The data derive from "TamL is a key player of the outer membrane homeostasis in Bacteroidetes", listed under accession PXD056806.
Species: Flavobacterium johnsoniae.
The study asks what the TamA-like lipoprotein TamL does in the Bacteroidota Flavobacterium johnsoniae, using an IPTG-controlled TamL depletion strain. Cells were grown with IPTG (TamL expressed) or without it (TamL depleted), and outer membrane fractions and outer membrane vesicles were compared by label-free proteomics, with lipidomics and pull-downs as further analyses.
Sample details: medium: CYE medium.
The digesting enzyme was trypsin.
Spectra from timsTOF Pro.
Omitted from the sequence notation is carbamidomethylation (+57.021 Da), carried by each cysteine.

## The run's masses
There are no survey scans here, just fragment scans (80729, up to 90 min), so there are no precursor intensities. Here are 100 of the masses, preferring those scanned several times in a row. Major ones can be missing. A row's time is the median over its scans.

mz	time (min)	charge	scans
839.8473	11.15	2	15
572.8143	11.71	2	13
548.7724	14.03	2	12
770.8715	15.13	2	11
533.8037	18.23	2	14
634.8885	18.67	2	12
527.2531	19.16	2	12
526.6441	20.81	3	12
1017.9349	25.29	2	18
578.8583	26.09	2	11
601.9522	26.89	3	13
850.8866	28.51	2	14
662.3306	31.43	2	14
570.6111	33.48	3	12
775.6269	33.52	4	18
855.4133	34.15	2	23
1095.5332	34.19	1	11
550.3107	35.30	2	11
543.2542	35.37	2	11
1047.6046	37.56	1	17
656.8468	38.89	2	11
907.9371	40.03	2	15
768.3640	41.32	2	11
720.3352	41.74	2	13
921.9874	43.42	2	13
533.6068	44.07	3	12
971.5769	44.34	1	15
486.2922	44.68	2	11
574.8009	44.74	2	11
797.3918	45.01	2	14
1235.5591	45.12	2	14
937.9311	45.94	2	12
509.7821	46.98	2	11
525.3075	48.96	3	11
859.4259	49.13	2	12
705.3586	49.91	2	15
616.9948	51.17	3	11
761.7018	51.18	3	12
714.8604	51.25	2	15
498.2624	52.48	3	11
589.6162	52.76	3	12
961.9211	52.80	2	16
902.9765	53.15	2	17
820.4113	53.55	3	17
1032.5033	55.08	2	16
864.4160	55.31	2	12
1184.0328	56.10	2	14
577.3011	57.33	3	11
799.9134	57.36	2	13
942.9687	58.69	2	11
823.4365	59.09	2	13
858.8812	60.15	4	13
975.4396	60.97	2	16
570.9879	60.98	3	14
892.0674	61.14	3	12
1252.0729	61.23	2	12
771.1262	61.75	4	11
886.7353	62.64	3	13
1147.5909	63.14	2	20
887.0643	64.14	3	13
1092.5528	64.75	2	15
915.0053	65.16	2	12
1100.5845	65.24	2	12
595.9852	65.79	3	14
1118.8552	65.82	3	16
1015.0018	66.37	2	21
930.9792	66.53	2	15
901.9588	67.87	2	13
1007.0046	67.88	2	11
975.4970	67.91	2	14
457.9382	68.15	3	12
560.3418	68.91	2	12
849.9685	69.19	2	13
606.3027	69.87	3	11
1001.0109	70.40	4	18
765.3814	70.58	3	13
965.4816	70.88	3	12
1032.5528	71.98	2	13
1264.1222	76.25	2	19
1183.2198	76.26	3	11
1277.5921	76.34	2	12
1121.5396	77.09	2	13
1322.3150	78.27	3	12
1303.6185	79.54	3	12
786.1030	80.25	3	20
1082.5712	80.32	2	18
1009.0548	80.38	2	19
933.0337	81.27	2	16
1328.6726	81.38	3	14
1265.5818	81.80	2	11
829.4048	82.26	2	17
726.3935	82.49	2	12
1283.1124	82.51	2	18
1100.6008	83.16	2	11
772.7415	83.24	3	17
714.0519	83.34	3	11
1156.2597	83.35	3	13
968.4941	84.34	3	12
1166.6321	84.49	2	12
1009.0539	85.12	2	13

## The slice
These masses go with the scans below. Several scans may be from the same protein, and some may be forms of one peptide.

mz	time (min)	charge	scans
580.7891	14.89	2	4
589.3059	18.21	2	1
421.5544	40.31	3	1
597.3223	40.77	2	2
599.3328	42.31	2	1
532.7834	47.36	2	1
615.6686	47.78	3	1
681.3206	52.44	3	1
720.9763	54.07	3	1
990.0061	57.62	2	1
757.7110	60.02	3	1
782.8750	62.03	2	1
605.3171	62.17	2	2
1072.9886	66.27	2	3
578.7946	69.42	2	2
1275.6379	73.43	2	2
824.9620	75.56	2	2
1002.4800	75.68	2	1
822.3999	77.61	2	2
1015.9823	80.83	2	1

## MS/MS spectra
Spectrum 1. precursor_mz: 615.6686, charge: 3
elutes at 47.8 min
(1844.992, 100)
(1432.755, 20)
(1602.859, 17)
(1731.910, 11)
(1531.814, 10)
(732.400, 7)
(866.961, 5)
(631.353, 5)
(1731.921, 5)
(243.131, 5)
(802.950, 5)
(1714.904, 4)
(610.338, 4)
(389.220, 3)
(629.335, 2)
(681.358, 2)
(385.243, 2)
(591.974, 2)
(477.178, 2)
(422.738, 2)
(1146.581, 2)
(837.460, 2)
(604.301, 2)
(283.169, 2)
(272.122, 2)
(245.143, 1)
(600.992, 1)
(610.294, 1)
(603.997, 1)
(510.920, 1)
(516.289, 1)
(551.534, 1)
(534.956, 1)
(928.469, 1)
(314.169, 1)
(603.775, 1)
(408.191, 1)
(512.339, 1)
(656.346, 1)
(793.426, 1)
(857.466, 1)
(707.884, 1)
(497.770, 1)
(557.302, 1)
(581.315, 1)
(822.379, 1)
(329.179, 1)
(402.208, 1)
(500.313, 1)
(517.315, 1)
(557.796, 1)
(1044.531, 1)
Match: LEAVASKDWLTNKVDR
P(correct): 0.99
Interpreted peaks:
  389.220 y3
  517.315 y4
  631.353 y5
  732.400 y6
  516.289 y8^2
  1146.581 y9
  681.358 y11^2
  1432.755 y12
  1531.814 y13
  1602.859 y14
  534.956 y14^3
  1731.910 y15
  243.131 b2
  314.169 b3
  557.302 b10^2
  629.335 y10-NH3^2
  707.884 y12-H2O^2
  793.426 y14-NH3^2
  1714.904 y15-NH3
  857.466 y15-H2O^2
  656.346 b12-NH3^2
  1844.992 p

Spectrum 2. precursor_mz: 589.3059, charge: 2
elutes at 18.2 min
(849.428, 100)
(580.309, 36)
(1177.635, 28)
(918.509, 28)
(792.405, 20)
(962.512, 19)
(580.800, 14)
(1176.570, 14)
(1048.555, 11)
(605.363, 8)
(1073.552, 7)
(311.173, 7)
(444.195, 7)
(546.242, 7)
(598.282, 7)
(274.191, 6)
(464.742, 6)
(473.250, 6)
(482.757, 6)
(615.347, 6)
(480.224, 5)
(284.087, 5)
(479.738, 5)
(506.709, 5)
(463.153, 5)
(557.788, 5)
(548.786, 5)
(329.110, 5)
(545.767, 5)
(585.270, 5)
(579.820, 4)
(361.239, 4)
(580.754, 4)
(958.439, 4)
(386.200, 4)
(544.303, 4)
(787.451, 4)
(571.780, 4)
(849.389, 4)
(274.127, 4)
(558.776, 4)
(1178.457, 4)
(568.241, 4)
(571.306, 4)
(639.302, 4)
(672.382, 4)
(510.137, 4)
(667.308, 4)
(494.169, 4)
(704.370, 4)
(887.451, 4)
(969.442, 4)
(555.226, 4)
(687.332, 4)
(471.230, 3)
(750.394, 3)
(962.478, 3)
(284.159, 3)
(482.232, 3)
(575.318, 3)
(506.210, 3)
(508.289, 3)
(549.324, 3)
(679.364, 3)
Match: NTIGNETSTIK
P(correct): 0.99
Interpreted peaks:
  361.239 y3
  549.324 y5
  792.405 y7
  849.428 y8
  962.512 y9
  386.200 b4
  473.250 y9-NH3^2
  311.173 b3-H2O
  482.232 b5-H2O
  580.800 p-NH3^2

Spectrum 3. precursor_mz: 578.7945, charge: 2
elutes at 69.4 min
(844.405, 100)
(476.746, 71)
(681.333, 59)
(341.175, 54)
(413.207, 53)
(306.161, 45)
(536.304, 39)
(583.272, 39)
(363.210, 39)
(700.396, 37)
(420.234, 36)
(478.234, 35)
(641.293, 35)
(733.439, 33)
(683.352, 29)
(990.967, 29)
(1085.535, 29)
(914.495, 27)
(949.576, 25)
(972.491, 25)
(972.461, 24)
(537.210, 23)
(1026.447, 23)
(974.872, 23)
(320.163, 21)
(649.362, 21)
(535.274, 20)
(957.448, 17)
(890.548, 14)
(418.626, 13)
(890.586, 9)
Match: AIQYFDLMR
P(correct): 0.99
Interpreted peaks:
  306.161 y2
  681.333 y5
  341.175 y5^2
  844.405 y6
  972.461 y7
  1085.535 y8

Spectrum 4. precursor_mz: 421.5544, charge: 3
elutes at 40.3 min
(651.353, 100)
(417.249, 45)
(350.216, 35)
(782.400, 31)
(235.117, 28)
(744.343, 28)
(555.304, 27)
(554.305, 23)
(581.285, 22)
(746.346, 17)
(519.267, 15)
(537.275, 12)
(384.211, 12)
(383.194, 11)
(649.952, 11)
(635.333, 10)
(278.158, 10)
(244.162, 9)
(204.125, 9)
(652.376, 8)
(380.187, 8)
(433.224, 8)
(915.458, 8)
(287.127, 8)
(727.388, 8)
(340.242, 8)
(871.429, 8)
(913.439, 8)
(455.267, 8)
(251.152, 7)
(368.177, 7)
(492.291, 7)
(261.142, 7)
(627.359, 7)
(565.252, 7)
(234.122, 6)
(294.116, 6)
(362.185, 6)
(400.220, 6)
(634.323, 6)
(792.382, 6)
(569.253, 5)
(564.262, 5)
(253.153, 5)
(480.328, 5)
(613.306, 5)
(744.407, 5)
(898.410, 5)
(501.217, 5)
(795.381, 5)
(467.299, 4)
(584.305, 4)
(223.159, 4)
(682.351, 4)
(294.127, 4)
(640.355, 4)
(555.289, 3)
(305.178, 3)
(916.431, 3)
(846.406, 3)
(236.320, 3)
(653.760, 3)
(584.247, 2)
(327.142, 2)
Match: HLVMMPHIER
P(correct): 0.99
Interpreted peaks:
  417.249 y3
  554.305 y4
  651.353 y5
  782.400 y6
  913.439 y7
  251.152 b2
  350.216 b3
  846.406 b7
  400.220 y3-NH3
  537.275 y4-NH3
  634.323 y5-NH3
  383.194 y6-NH3^2
  223.159 a2
  235.117 internal-PH

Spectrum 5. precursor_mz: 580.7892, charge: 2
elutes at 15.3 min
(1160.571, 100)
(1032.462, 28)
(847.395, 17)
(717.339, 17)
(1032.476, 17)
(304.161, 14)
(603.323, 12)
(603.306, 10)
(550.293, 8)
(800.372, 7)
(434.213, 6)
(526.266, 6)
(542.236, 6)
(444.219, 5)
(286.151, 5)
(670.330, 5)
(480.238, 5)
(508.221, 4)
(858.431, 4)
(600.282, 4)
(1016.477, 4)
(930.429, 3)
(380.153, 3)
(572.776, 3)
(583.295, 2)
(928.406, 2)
Match: KWENAVEER
P(correct): 0.99
Interpreted peaks:
  304.161 y2
  603.306 y5
  717.339 y6
  1032.476 y8
  444.219 b3
  286.151 y2-H2O
  508.221 y8-NH3^2

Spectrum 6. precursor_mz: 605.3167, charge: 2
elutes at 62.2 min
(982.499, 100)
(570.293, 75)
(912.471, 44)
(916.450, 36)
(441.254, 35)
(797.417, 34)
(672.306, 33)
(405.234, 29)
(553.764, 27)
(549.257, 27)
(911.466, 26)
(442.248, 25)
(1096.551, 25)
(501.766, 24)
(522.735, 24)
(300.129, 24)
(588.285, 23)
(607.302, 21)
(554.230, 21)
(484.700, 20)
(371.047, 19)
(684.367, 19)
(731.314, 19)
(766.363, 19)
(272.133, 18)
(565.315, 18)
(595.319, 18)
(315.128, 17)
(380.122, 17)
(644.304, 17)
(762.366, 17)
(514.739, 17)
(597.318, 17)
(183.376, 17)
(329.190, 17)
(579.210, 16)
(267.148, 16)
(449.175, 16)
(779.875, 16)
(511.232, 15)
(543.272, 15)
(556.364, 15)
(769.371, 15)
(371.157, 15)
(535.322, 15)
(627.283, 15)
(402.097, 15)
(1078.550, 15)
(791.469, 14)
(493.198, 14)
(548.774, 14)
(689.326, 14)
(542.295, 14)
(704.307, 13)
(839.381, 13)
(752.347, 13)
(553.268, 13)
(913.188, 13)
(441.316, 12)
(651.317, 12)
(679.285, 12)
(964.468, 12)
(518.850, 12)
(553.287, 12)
Match: LNANNIEFFK
P(correct): 0.99
Interpreted peaks:
  441.254 y3
  570.293 y4
  797.417 y6
  911.466 y7
  982.499 y8
  1096.551 y9
  548.774 y9^2
  769.371 b7
  916.450 b8
  553.268 y4-NH3
  752.347 b7-NH3
  300.129 internal-NAN

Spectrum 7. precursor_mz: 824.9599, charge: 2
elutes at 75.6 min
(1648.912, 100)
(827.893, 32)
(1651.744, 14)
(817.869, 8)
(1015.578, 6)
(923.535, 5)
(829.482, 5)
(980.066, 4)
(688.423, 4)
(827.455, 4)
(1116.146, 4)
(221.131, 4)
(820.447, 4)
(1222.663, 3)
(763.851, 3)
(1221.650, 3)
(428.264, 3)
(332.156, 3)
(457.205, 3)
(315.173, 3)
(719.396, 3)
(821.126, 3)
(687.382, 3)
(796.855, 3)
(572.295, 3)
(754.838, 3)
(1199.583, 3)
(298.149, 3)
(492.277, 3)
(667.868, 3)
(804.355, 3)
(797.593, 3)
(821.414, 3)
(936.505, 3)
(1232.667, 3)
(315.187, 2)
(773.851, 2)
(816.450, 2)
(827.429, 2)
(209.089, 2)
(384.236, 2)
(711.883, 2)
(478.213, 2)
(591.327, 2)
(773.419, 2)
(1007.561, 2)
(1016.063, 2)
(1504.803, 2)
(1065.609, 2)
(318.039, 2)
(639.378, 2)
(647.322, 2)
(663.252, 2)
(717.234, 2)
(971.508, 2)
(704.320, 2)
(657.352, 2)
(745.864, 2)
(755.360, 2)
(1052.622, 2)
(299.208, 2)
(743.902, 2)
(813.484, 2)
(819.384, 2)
Match: KWLYQTPMDILIK
P(correct): 0.90
Interpreted peaks:
  829.482 y7
  1221.650 y10
  667.868 y11^2
  315.187 b2
  428.264 b3
  591.327 b4
  719.396 b5
  820.447 b6
  816.450 p-NH3^2
  1648.912 p
  1222.663 y10 M+1

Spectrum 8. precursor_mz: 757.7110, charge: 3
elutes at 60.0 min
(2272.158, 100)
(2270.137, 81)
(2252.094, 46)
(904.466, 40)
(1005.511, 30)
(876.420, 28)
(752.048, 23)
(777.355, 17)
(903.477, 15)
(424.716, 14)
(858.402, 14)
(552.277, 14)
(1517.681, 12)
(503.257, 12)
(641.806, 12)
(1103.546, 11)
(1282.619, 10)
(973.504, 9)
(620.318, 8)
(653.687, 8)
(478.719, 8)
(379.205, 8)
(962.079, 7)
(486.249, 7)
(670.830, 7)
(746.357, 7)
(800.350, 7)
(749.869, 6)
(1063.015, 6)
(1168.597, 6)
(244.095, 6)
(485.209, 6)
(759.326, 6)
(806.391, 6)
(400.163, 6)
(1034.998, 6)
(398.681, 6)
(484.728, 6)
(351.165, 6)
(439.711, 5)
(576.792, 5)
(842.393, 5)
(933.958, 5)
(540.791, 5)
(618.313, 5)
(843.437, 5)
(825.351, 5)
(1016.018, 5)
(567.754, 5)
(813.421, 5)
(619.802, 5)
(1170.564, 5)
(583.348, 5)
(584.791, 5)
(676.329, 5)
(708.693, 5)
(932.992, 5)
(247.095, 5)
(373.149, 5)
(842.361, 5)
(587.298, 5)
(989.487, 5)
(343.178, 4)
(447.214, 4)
Match: ENYKNQVLNYTFPAHFTGK
P(correct): 0.99
Interpreted peaks:
  379.205 y7^2
  904.466 y8
  1005.511 y9
  503.257 y9^2
  1168.597 y10
  584.791 y10^2
  1282.619 y11
  641.806 y11^2
  932.992 y16^2
  244.095 b2
  777.355 b6
  876.420 b7
  989.487 b8
  1103.546 b9
  552.277 b9^2
  806.391 b13^2
  1063.015 b18^2
  858.402 b7-H2O
  486.249 b8-H2O^2
  752.048 p-NH3^3

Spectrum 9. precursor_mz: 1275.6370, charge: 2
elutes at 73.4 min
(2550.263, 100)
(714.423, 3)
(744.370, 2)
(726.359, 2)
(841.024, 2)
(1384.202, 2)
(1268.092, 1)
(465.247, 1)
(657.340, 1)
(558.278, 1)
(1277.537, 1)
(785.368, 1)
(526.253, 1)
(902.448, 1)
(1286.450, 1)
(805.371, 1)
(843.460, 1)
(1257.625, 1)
Match: IGMGGAAVSSADTGAFGSGIELNAIQR
P(correct): 0.60
Interpreted peaks:
  714.423 y6
  843.460 y7
  558.278 b7
  657.340 b8
  744.370 b9
  902.448 b11
  726.359 b9-H2O
  2550.263 p

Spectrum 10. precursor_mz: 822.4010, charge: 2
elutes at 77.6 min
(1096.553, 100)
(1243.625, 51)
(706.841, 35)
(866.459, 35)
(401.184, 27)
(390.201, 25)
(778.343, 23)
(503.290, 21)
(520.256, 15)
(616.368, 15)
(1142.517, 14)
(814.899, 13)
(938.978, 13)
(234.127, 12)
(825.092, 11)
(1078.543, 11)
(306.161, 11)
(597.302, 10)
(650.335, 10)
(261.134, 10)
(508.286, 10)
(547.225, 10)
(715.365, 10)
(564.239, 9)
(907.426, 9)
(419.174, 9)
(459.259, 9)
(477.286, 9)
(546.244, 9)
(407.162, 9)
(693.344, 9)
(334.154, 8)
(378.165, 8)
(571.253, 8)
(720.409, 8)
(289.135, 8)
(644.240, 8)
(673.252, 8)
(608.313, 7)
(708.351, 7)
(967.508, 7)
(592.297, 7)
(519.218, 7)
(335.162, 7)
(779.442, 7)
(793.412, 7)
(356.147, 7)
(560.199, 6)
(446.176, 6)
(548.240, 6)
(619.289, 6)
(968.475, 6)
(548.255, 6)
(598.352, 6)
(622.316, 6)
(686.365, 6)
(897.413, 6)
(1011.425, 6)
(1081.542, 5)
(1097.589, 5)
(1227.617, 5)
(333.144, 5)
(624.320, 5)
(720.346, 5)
Match: DVWFETSYLLDQK
P(correct): 0.99
Interpreted peaks:
  390.201 y3
  503.290 y4
  616.368 y5
  779.442 y6
  866.459 y7
  967.508 y8
  1096.553 y9
  1243.625 y10
  622.316 y10^2
  715.365 y11^2
  401.184 b3
  548.255 b4
  778.343 b6
  598.352 y5-H2O
  1078.543 y9-H2O
  706.841 y11-NH3^2
  520.256 a4
  306.161 internal-WF-CO
  334.154 internal-WF
  378.165 internal-FET

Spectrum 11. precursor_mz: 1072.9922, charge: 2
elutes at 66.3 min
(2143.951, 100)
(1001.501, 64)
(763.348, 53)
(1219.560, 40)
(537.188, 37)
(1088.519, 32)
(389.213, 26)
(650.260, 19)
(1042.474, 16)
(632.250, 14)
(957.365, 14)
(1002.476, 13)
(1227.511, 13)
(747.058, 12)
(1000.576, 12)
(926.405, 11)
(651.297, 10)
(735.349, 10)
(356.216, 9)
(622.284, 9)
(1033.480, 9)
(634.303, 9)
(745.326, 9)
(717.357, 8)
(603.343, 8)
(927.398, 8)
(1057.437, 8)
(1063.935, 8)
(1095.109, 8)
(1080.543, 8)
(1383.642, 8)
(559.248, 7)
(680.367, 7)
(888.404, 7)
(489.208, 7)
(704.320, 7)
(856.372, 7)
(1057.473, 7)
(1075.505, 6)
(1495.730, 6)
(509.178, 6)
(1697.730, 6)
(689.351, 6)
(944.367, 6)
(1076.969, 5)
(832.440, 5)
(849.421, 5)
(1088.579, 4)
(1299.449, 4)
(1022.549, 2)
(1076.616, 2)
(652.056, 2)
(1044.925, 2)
Match: EYDEIIYMSPDGETLNQK
P(correct): 0.90
Interpreted peaks:
  389.213 y3
  603.343 y5
  1001.501 y9
  1088.519 y10
  1219.560 y11
  1495.730 y13
  537.188 b4
  650.260 b5
  763.348 b6
  926.405 b7
  1057.473 b8
  632.250 b5-H2O
  745.326 b6-H2O
  735.349 a6
  356.216 internal-EII

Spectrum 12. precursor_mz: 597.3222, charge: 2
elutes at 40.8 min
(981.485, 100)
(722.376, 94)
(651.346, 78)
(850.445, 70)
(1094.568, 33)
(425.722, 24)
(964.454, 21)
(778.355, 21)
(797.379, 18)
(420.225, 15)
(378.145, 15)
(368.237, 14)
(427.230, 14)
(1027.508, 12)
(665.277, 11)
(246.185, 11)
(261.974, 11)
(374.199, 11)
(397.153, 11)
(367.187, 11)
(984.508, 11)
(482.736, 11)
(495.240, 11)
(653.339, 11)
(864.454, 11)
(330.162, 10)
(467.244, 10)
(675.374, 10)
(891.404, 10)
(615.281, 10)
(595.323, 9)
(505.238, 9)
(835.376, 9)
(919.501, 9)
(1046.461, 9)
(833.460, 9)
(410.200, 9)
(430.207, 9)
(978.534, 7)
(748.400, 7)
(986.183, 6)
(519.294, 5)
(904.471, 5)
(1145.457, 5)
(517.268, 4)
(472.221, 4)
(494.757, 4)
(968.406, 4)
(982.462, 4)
Match: VIMQAGGIGYGK
P(correct): 0.90
Interpreted peaks:
  651.346 y7
  722.376 y8
  850.445 y9
  425.722 y9^2
  981.485 y10
  1094.568 y11
  964.454 y10-NH3
  482.736 y10-NH3^2

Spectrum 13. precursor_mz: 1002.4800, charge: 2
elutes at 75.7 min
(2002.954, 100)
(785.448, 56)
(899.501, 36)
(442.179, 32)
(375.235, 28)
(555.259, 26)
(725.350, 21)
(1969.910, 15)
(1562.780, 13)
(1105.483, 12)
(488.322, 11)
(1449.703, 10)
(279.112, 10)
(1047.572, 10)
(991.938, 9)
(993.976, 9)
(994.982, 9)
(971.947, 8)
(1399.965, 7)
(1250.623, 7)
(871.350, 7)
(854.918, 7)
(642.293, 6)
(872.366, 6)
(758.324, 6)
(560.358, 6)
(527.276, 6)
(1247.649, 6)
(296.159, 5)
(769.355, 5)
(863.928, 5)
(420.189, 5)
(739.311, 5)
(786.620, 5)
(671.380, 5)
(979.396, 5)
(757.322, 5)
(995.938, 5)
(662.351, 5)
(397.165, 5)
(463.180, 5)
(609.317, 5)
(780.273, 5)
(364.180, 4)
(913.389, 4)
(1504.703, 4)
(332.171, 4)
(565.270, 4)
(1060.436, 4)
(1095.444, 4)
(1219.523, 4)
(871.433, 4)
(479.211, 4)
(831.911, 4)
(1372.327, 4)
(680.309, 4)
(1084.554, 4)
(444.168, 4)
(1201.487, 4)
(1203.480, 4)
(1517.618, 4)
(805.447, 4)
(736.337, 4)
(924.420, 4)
Match: MFYISDNSFNPEAITVR
P(correct): 0.99
Interpreted peaks:
  375.235 y3
  488.322 y4
  785.448 y7
  899.501 y8
  1247.649 y11
  1449.703 y13
  725.350 y13^2
  1562.780 y14
  279.112 b2
  442.179 b3
  555.259 b4
  642.293 b5
  757.322 b6
  871.350 b7
  1105.483 b9
  1219.523 b10
  671.380 y6-NH3
  854.918 y15-NH3^2
  739.311 b6-H2O
  1201.487 b10-H2O
  993.976 p-NH3^2
  479.211 internal-YISD

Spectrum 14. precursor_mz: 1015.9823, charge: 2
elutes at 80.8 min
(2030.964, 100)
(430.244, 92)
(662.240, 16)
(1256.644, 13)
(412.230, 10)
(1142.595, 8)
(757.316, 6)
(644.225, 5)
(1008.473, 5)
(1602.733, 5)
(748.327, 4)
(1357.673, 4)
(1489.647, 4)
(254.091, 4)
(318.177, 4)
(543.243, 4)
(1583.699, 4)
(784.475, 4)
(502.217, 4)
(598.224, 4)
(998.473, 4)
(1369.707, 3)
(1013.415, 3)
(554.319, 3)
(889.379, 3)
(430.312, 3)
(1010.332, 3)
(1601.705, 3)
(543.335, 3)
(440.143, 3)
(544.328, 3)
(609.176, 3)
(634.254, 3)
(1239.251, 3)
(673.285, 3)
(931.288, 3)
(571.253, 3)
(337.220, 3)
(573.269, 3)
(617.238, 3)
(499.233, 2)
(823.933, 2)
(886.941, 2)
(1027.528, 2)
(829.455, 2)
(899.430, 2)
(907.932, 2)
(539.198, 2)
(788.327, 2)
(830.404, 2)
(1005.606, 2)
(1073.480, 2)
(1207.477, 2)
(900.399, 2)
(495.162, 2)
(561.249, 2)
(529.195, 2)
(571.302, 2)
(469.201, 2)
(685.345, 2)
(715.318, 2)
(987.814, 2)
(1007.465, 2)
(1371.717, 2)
Match: SEGDSWINGDWQLIPWK
P(correct): 0.90
Interpreted peaks:
  430.244 y3
  543.335 y4
  784.475 y6
  1142.595 y9
  1256.644 y10
  1369.707 y11
  907.932 y15^2
  662.240 b6
  889.379 b8
  1601.705 b14
  412.230 y3-H2O
  899.430 y15-NH3^2
  644.225 b6-H2O
  757.316 b7-H2O
  1583.699 b14-H2O
  1007.465 p-NH3^2
  2030.964 p

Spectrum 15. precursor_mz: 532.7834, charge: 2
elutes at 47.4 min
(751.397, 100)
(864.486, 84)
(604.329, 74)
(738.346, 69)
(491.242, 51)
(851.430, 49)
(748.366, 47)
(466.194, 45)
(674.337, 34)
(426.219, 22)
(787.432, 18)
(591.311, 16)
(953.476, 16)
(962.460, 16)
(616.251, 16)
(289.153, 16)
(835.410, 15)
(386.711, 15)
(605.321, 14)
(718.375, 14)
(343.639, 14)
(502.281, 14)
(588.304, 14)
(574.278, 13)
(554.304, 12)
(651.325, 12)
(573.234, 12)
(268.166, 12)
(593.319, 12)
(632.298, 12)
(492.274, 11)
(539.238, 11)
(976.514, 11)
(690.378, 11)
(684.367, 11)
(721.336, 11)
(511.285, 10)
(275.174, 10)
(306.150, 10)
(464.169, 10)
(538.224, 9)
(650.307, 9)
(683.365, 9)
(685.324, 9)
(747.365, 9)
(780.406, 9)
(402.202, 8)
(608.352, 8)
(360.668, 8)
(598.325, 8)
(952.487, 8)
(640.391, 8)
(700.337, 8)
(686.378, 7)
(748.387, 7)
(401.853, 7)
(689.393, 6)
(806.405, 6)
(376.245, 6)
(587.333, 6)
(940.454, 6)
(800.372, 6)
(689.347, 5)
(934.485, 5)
Match: AELFLDTQK
P(correct): 0.99
Interpreted peaks:
  275.174 y2
  491.242 y4
  604.329 y5
  751.397 y6
  864.486 y7
  689.347 b6
  976.514 y8-NH3

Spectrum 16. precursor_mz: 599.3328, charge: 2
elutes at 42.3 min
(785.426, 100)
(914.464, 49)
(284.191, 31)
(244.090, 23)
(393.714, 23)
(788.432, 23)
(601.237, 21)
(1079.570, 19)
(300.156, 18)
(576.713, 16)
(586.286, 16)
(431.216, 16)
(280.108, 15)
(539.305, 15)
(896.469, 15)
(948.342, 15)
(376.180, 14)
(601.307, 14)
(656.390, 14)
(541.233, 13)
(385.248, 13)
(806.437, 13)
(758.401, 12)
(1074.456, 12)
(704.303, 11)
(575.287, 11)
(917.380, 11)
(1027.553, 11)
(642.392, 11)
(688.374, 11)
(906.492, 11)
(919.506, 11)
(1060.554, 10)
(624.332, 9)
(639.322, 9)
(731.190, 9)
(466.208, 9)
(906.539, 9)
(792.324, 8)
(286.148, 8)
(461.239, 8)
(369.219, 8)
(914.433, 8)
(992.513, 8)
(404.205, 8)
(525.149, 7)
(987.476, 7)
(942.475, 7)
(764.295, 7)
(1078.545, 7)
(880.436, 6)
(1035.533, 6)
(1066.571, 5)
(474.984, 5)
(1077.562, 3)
Match: LGLEPINGTQR
P(correct): 0.99
Interpreted peaks:
  461.239 y4
  575.287 y5
  688.374 y6
  785.426 y7
  914.464 y8
  1027.553 y9
  284.191 b3
  286.148 y2-NH3
  896.469 y8-H2O
  1066.571 y10-H2O
  300.156 internal-GLE

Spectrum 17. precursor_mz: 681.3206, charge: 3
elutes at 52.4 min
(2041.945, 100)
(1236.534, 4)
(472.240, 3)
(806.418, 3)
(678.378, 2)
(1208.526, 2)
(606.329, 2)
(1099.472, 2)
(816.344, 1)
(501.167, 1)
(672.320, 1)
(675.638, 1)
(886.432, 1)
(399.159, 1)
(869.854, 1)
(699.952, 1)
Match: DRNDEVSPWHEAFVNAR
P(correct): 0.90
Interpreted peaks:
  606.329 y5
  806.418 y7
  472.240 y8^2
  816.344 b7
  1099.472 b9
  1236.534 b10
  675.638 p-NH3^3
  2041.945 p

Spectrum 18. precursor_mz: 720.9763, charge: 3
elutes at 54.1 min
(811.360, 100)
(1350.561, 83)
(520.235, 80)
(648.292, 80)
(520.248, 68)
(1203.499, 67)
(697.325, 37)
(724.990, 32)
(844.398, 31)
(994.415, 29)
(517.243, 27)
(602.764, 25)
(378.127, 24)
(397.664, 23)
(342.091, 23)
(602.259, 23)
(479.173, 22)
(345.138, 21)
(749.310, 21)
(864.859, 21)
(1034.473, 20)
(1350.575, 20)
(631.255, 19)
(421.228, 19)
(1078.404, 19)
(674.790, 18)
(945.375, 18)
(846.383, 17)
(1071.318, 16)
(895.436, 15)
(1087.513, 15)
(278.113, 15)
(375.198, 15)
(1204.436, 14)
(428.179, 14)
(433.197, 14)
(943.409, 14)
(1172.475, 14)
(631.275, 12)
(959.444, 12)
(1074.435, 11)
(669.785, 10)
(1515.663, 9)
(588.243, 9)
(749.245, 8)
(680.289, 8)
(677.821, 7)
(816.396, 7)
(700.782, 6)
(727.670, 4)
Match: KQYNYFDDEFYQSEER
P(correct): 0.99
Interpreted peaks:
  433.197 y3
  520.235 y4
  648.292 y5
  811.360 y6
  697.325 b5
  844.398 b6
  959.444 b7
  1074.435 b8
  1203.499 b9
  602.259 b9^2
  1350.561 b10
  864.859 b13^2
  631.275 y5-NH3
  397.664 y6-NH3^2
  517.243 b4-NH3
  278.113 internal-YN
  345.138 internal-QSE
  378.127 internal-FDD
  588.243 internal-YNYF
  602.764 b9^2 M+1

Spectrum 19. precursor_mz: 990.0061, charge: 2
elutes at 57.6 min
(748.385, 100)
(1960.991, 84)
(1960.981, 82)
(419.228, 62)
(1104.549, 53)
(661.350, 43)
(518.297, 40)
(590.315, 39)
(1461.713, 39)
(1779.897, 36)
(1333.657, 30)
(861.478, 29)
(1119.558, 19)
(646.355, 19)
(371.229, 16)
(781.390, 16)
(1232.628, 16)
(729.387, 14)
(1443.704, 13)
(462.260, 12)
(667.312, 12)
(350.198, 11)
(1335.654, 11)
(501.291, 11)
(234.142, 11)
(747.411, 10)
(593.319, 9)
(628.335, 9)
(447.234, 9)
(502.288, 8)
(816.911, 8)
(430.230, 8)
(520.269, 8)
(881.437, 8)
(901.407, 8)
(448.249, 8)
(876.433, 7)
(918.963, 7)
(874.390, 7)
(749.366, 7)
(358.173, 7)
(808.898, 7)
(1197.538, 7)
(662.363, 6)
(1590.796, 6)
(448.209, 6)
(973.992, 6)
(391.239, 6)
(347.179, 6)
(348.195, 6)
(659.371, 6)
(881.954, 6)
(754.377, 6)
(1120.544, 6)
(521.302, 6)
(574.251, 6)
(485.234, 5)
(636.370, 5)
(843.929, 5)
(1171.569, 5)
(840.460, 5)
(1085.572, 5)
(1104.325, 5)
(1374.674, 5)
Match: TVFAVQTQNEISAQDISK
P(correct): 0.99
Interpreted peaks:
  234.142 y2
  462.260 y4
  590.315 y5
  661.350 y6
  748.385 y7
  861.478 y8
  1104.549 y10
  1232.628 y11
  1333.657 y12
  1461.713 y13
  348.195 b3
  419.228 b4
  518.297 b5
  646.355 b6
  747.411 b7
  1443.704 y13-H2O
  881.437 y16-NH3^2
  628.335 b6-H2O
  729.387 b7-H2O
  358.173 internal-QTQ
  485.234 internal-QNEI

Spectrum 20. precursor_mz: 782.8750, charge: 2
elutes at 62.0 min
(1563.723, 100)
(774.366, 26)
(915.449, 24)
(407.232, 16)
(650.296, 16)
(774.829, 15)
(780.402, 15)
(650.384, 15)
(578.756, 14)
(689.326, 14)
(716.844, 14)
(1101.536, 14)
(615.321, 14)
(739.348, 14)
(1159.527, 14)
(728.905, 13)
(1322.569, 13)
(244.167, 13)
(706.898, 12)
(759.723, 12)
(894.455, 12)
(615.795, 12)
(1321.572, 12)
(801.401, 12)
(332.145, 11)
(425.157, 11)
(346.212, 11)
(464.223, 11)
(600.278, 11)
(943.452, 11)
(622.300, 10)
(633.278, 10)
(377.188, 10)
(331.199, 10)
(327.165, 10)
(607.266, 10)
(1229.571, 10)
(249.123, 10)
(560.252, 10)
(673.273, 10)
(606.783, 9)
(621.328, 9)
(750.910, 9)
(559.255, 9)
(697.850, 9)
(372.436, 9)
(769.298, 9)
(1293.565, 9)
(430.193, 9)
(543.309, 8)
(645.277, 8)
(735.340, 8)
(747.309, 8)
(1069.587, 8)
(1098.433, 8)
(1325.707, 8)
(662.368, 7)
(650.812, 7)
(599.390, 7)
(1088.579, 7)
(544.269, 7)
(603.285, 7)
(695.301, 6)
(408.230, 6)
Match: STFQWNWAHYPK
P(correct): 0.99
Interpreted peaks:
  244.167 y2
  407.232 y3
  615.321 y5
  801.401 y6
  915.449 y7
  1101.536 y8
  1229.571 y9
  739.348 y11^2
  464.223 b4
  650.296 b5
  1321.572 b10
  606.783 y9-NH3^2
  633.278 b5-NH3
  747.309 b6-NH3
  622.300 a5
  774.366 p-NH3^2
  1322.569 b10 M+1

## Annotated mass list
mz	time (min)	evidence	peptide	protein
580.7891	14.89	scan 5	KWENAVEER	purL
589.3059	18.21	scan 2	NTIGNETSTIK	purL
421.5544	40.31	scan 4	HLVMMPHIER	purL
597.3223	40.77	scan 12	VIMQAGGIGYGK	purL
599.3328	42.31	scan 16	LGLEPINGTQR	RagB/SusD domain protein (A5FCG9)
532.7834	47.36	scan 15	AELFLDTQK	Uncharacterized protein (A5FH42)
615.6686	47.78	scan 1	LEAVASKDWLTNKVDR	purL
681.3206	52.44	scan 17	DRNDEVSPWHEAFVNAR	purL
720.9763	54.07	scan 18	KQYNYFDDEFYQSEER	RagB/SusD domain protein (A5FCG9)
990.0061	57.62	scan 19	TVFAVQTQNEISAQDISK	purL
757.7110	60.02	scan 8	ENYKNQVLNYTFPAHFTGK	purL
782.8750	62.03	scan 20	STFQWNWAHYPK	purL
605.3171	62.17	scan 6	LNANNIEFFK	purL
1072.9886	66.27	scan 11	EYDEIIYMSPDGETLNQK	trmD
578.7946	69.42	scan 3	AIQYFDLMR	RagB/SusD domain protein (A5FCG9)
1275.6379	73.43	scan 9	IGMGGAAVSSADTGAFGSGIELNAIQR (uncertain)	purL, if the peptide is right
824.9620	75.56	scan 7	KWLYQTPMDILIK	purL
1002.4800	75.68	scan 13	MFYISDNSFNPEAITVR	RagB/SusD domain protein (A5FCG9)
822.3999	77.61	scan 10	DVWFETSYLLDQK	purL
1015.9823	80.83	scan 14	SEGDSWINGDWQLIPWK	Uncharacterized protein (A5FH42)

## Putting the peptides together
- Scans 1, 2, 4, 5, 6, 7, 8, 10, 12, 17, 19 and 20: 12 peptides of Phosphoribosylformylglycinamidine synthase (purL, A5FAQ1). These scans cover residues 11-28, 300-321, 359-370, 589-604, 790-800, 885-894, 918-930, 942-960 and 1173-1211 of its 1217 residues. Scan 9 may belong here too.
- Scans 3, 13, 16 and 18: 4 peptides of RagB/SusD domain protein (Fjoh_4094, A5FCG9). These scans cover residues 30-45, 162-170, 293-309 and 545-555 of its 666 residues.
- Scans 14 and 15: 2 peptides of Uncharacterized protein (Fjoh_2444, A5FH42). These scans cover residues 89-97 and 106-122 of its 137 residues.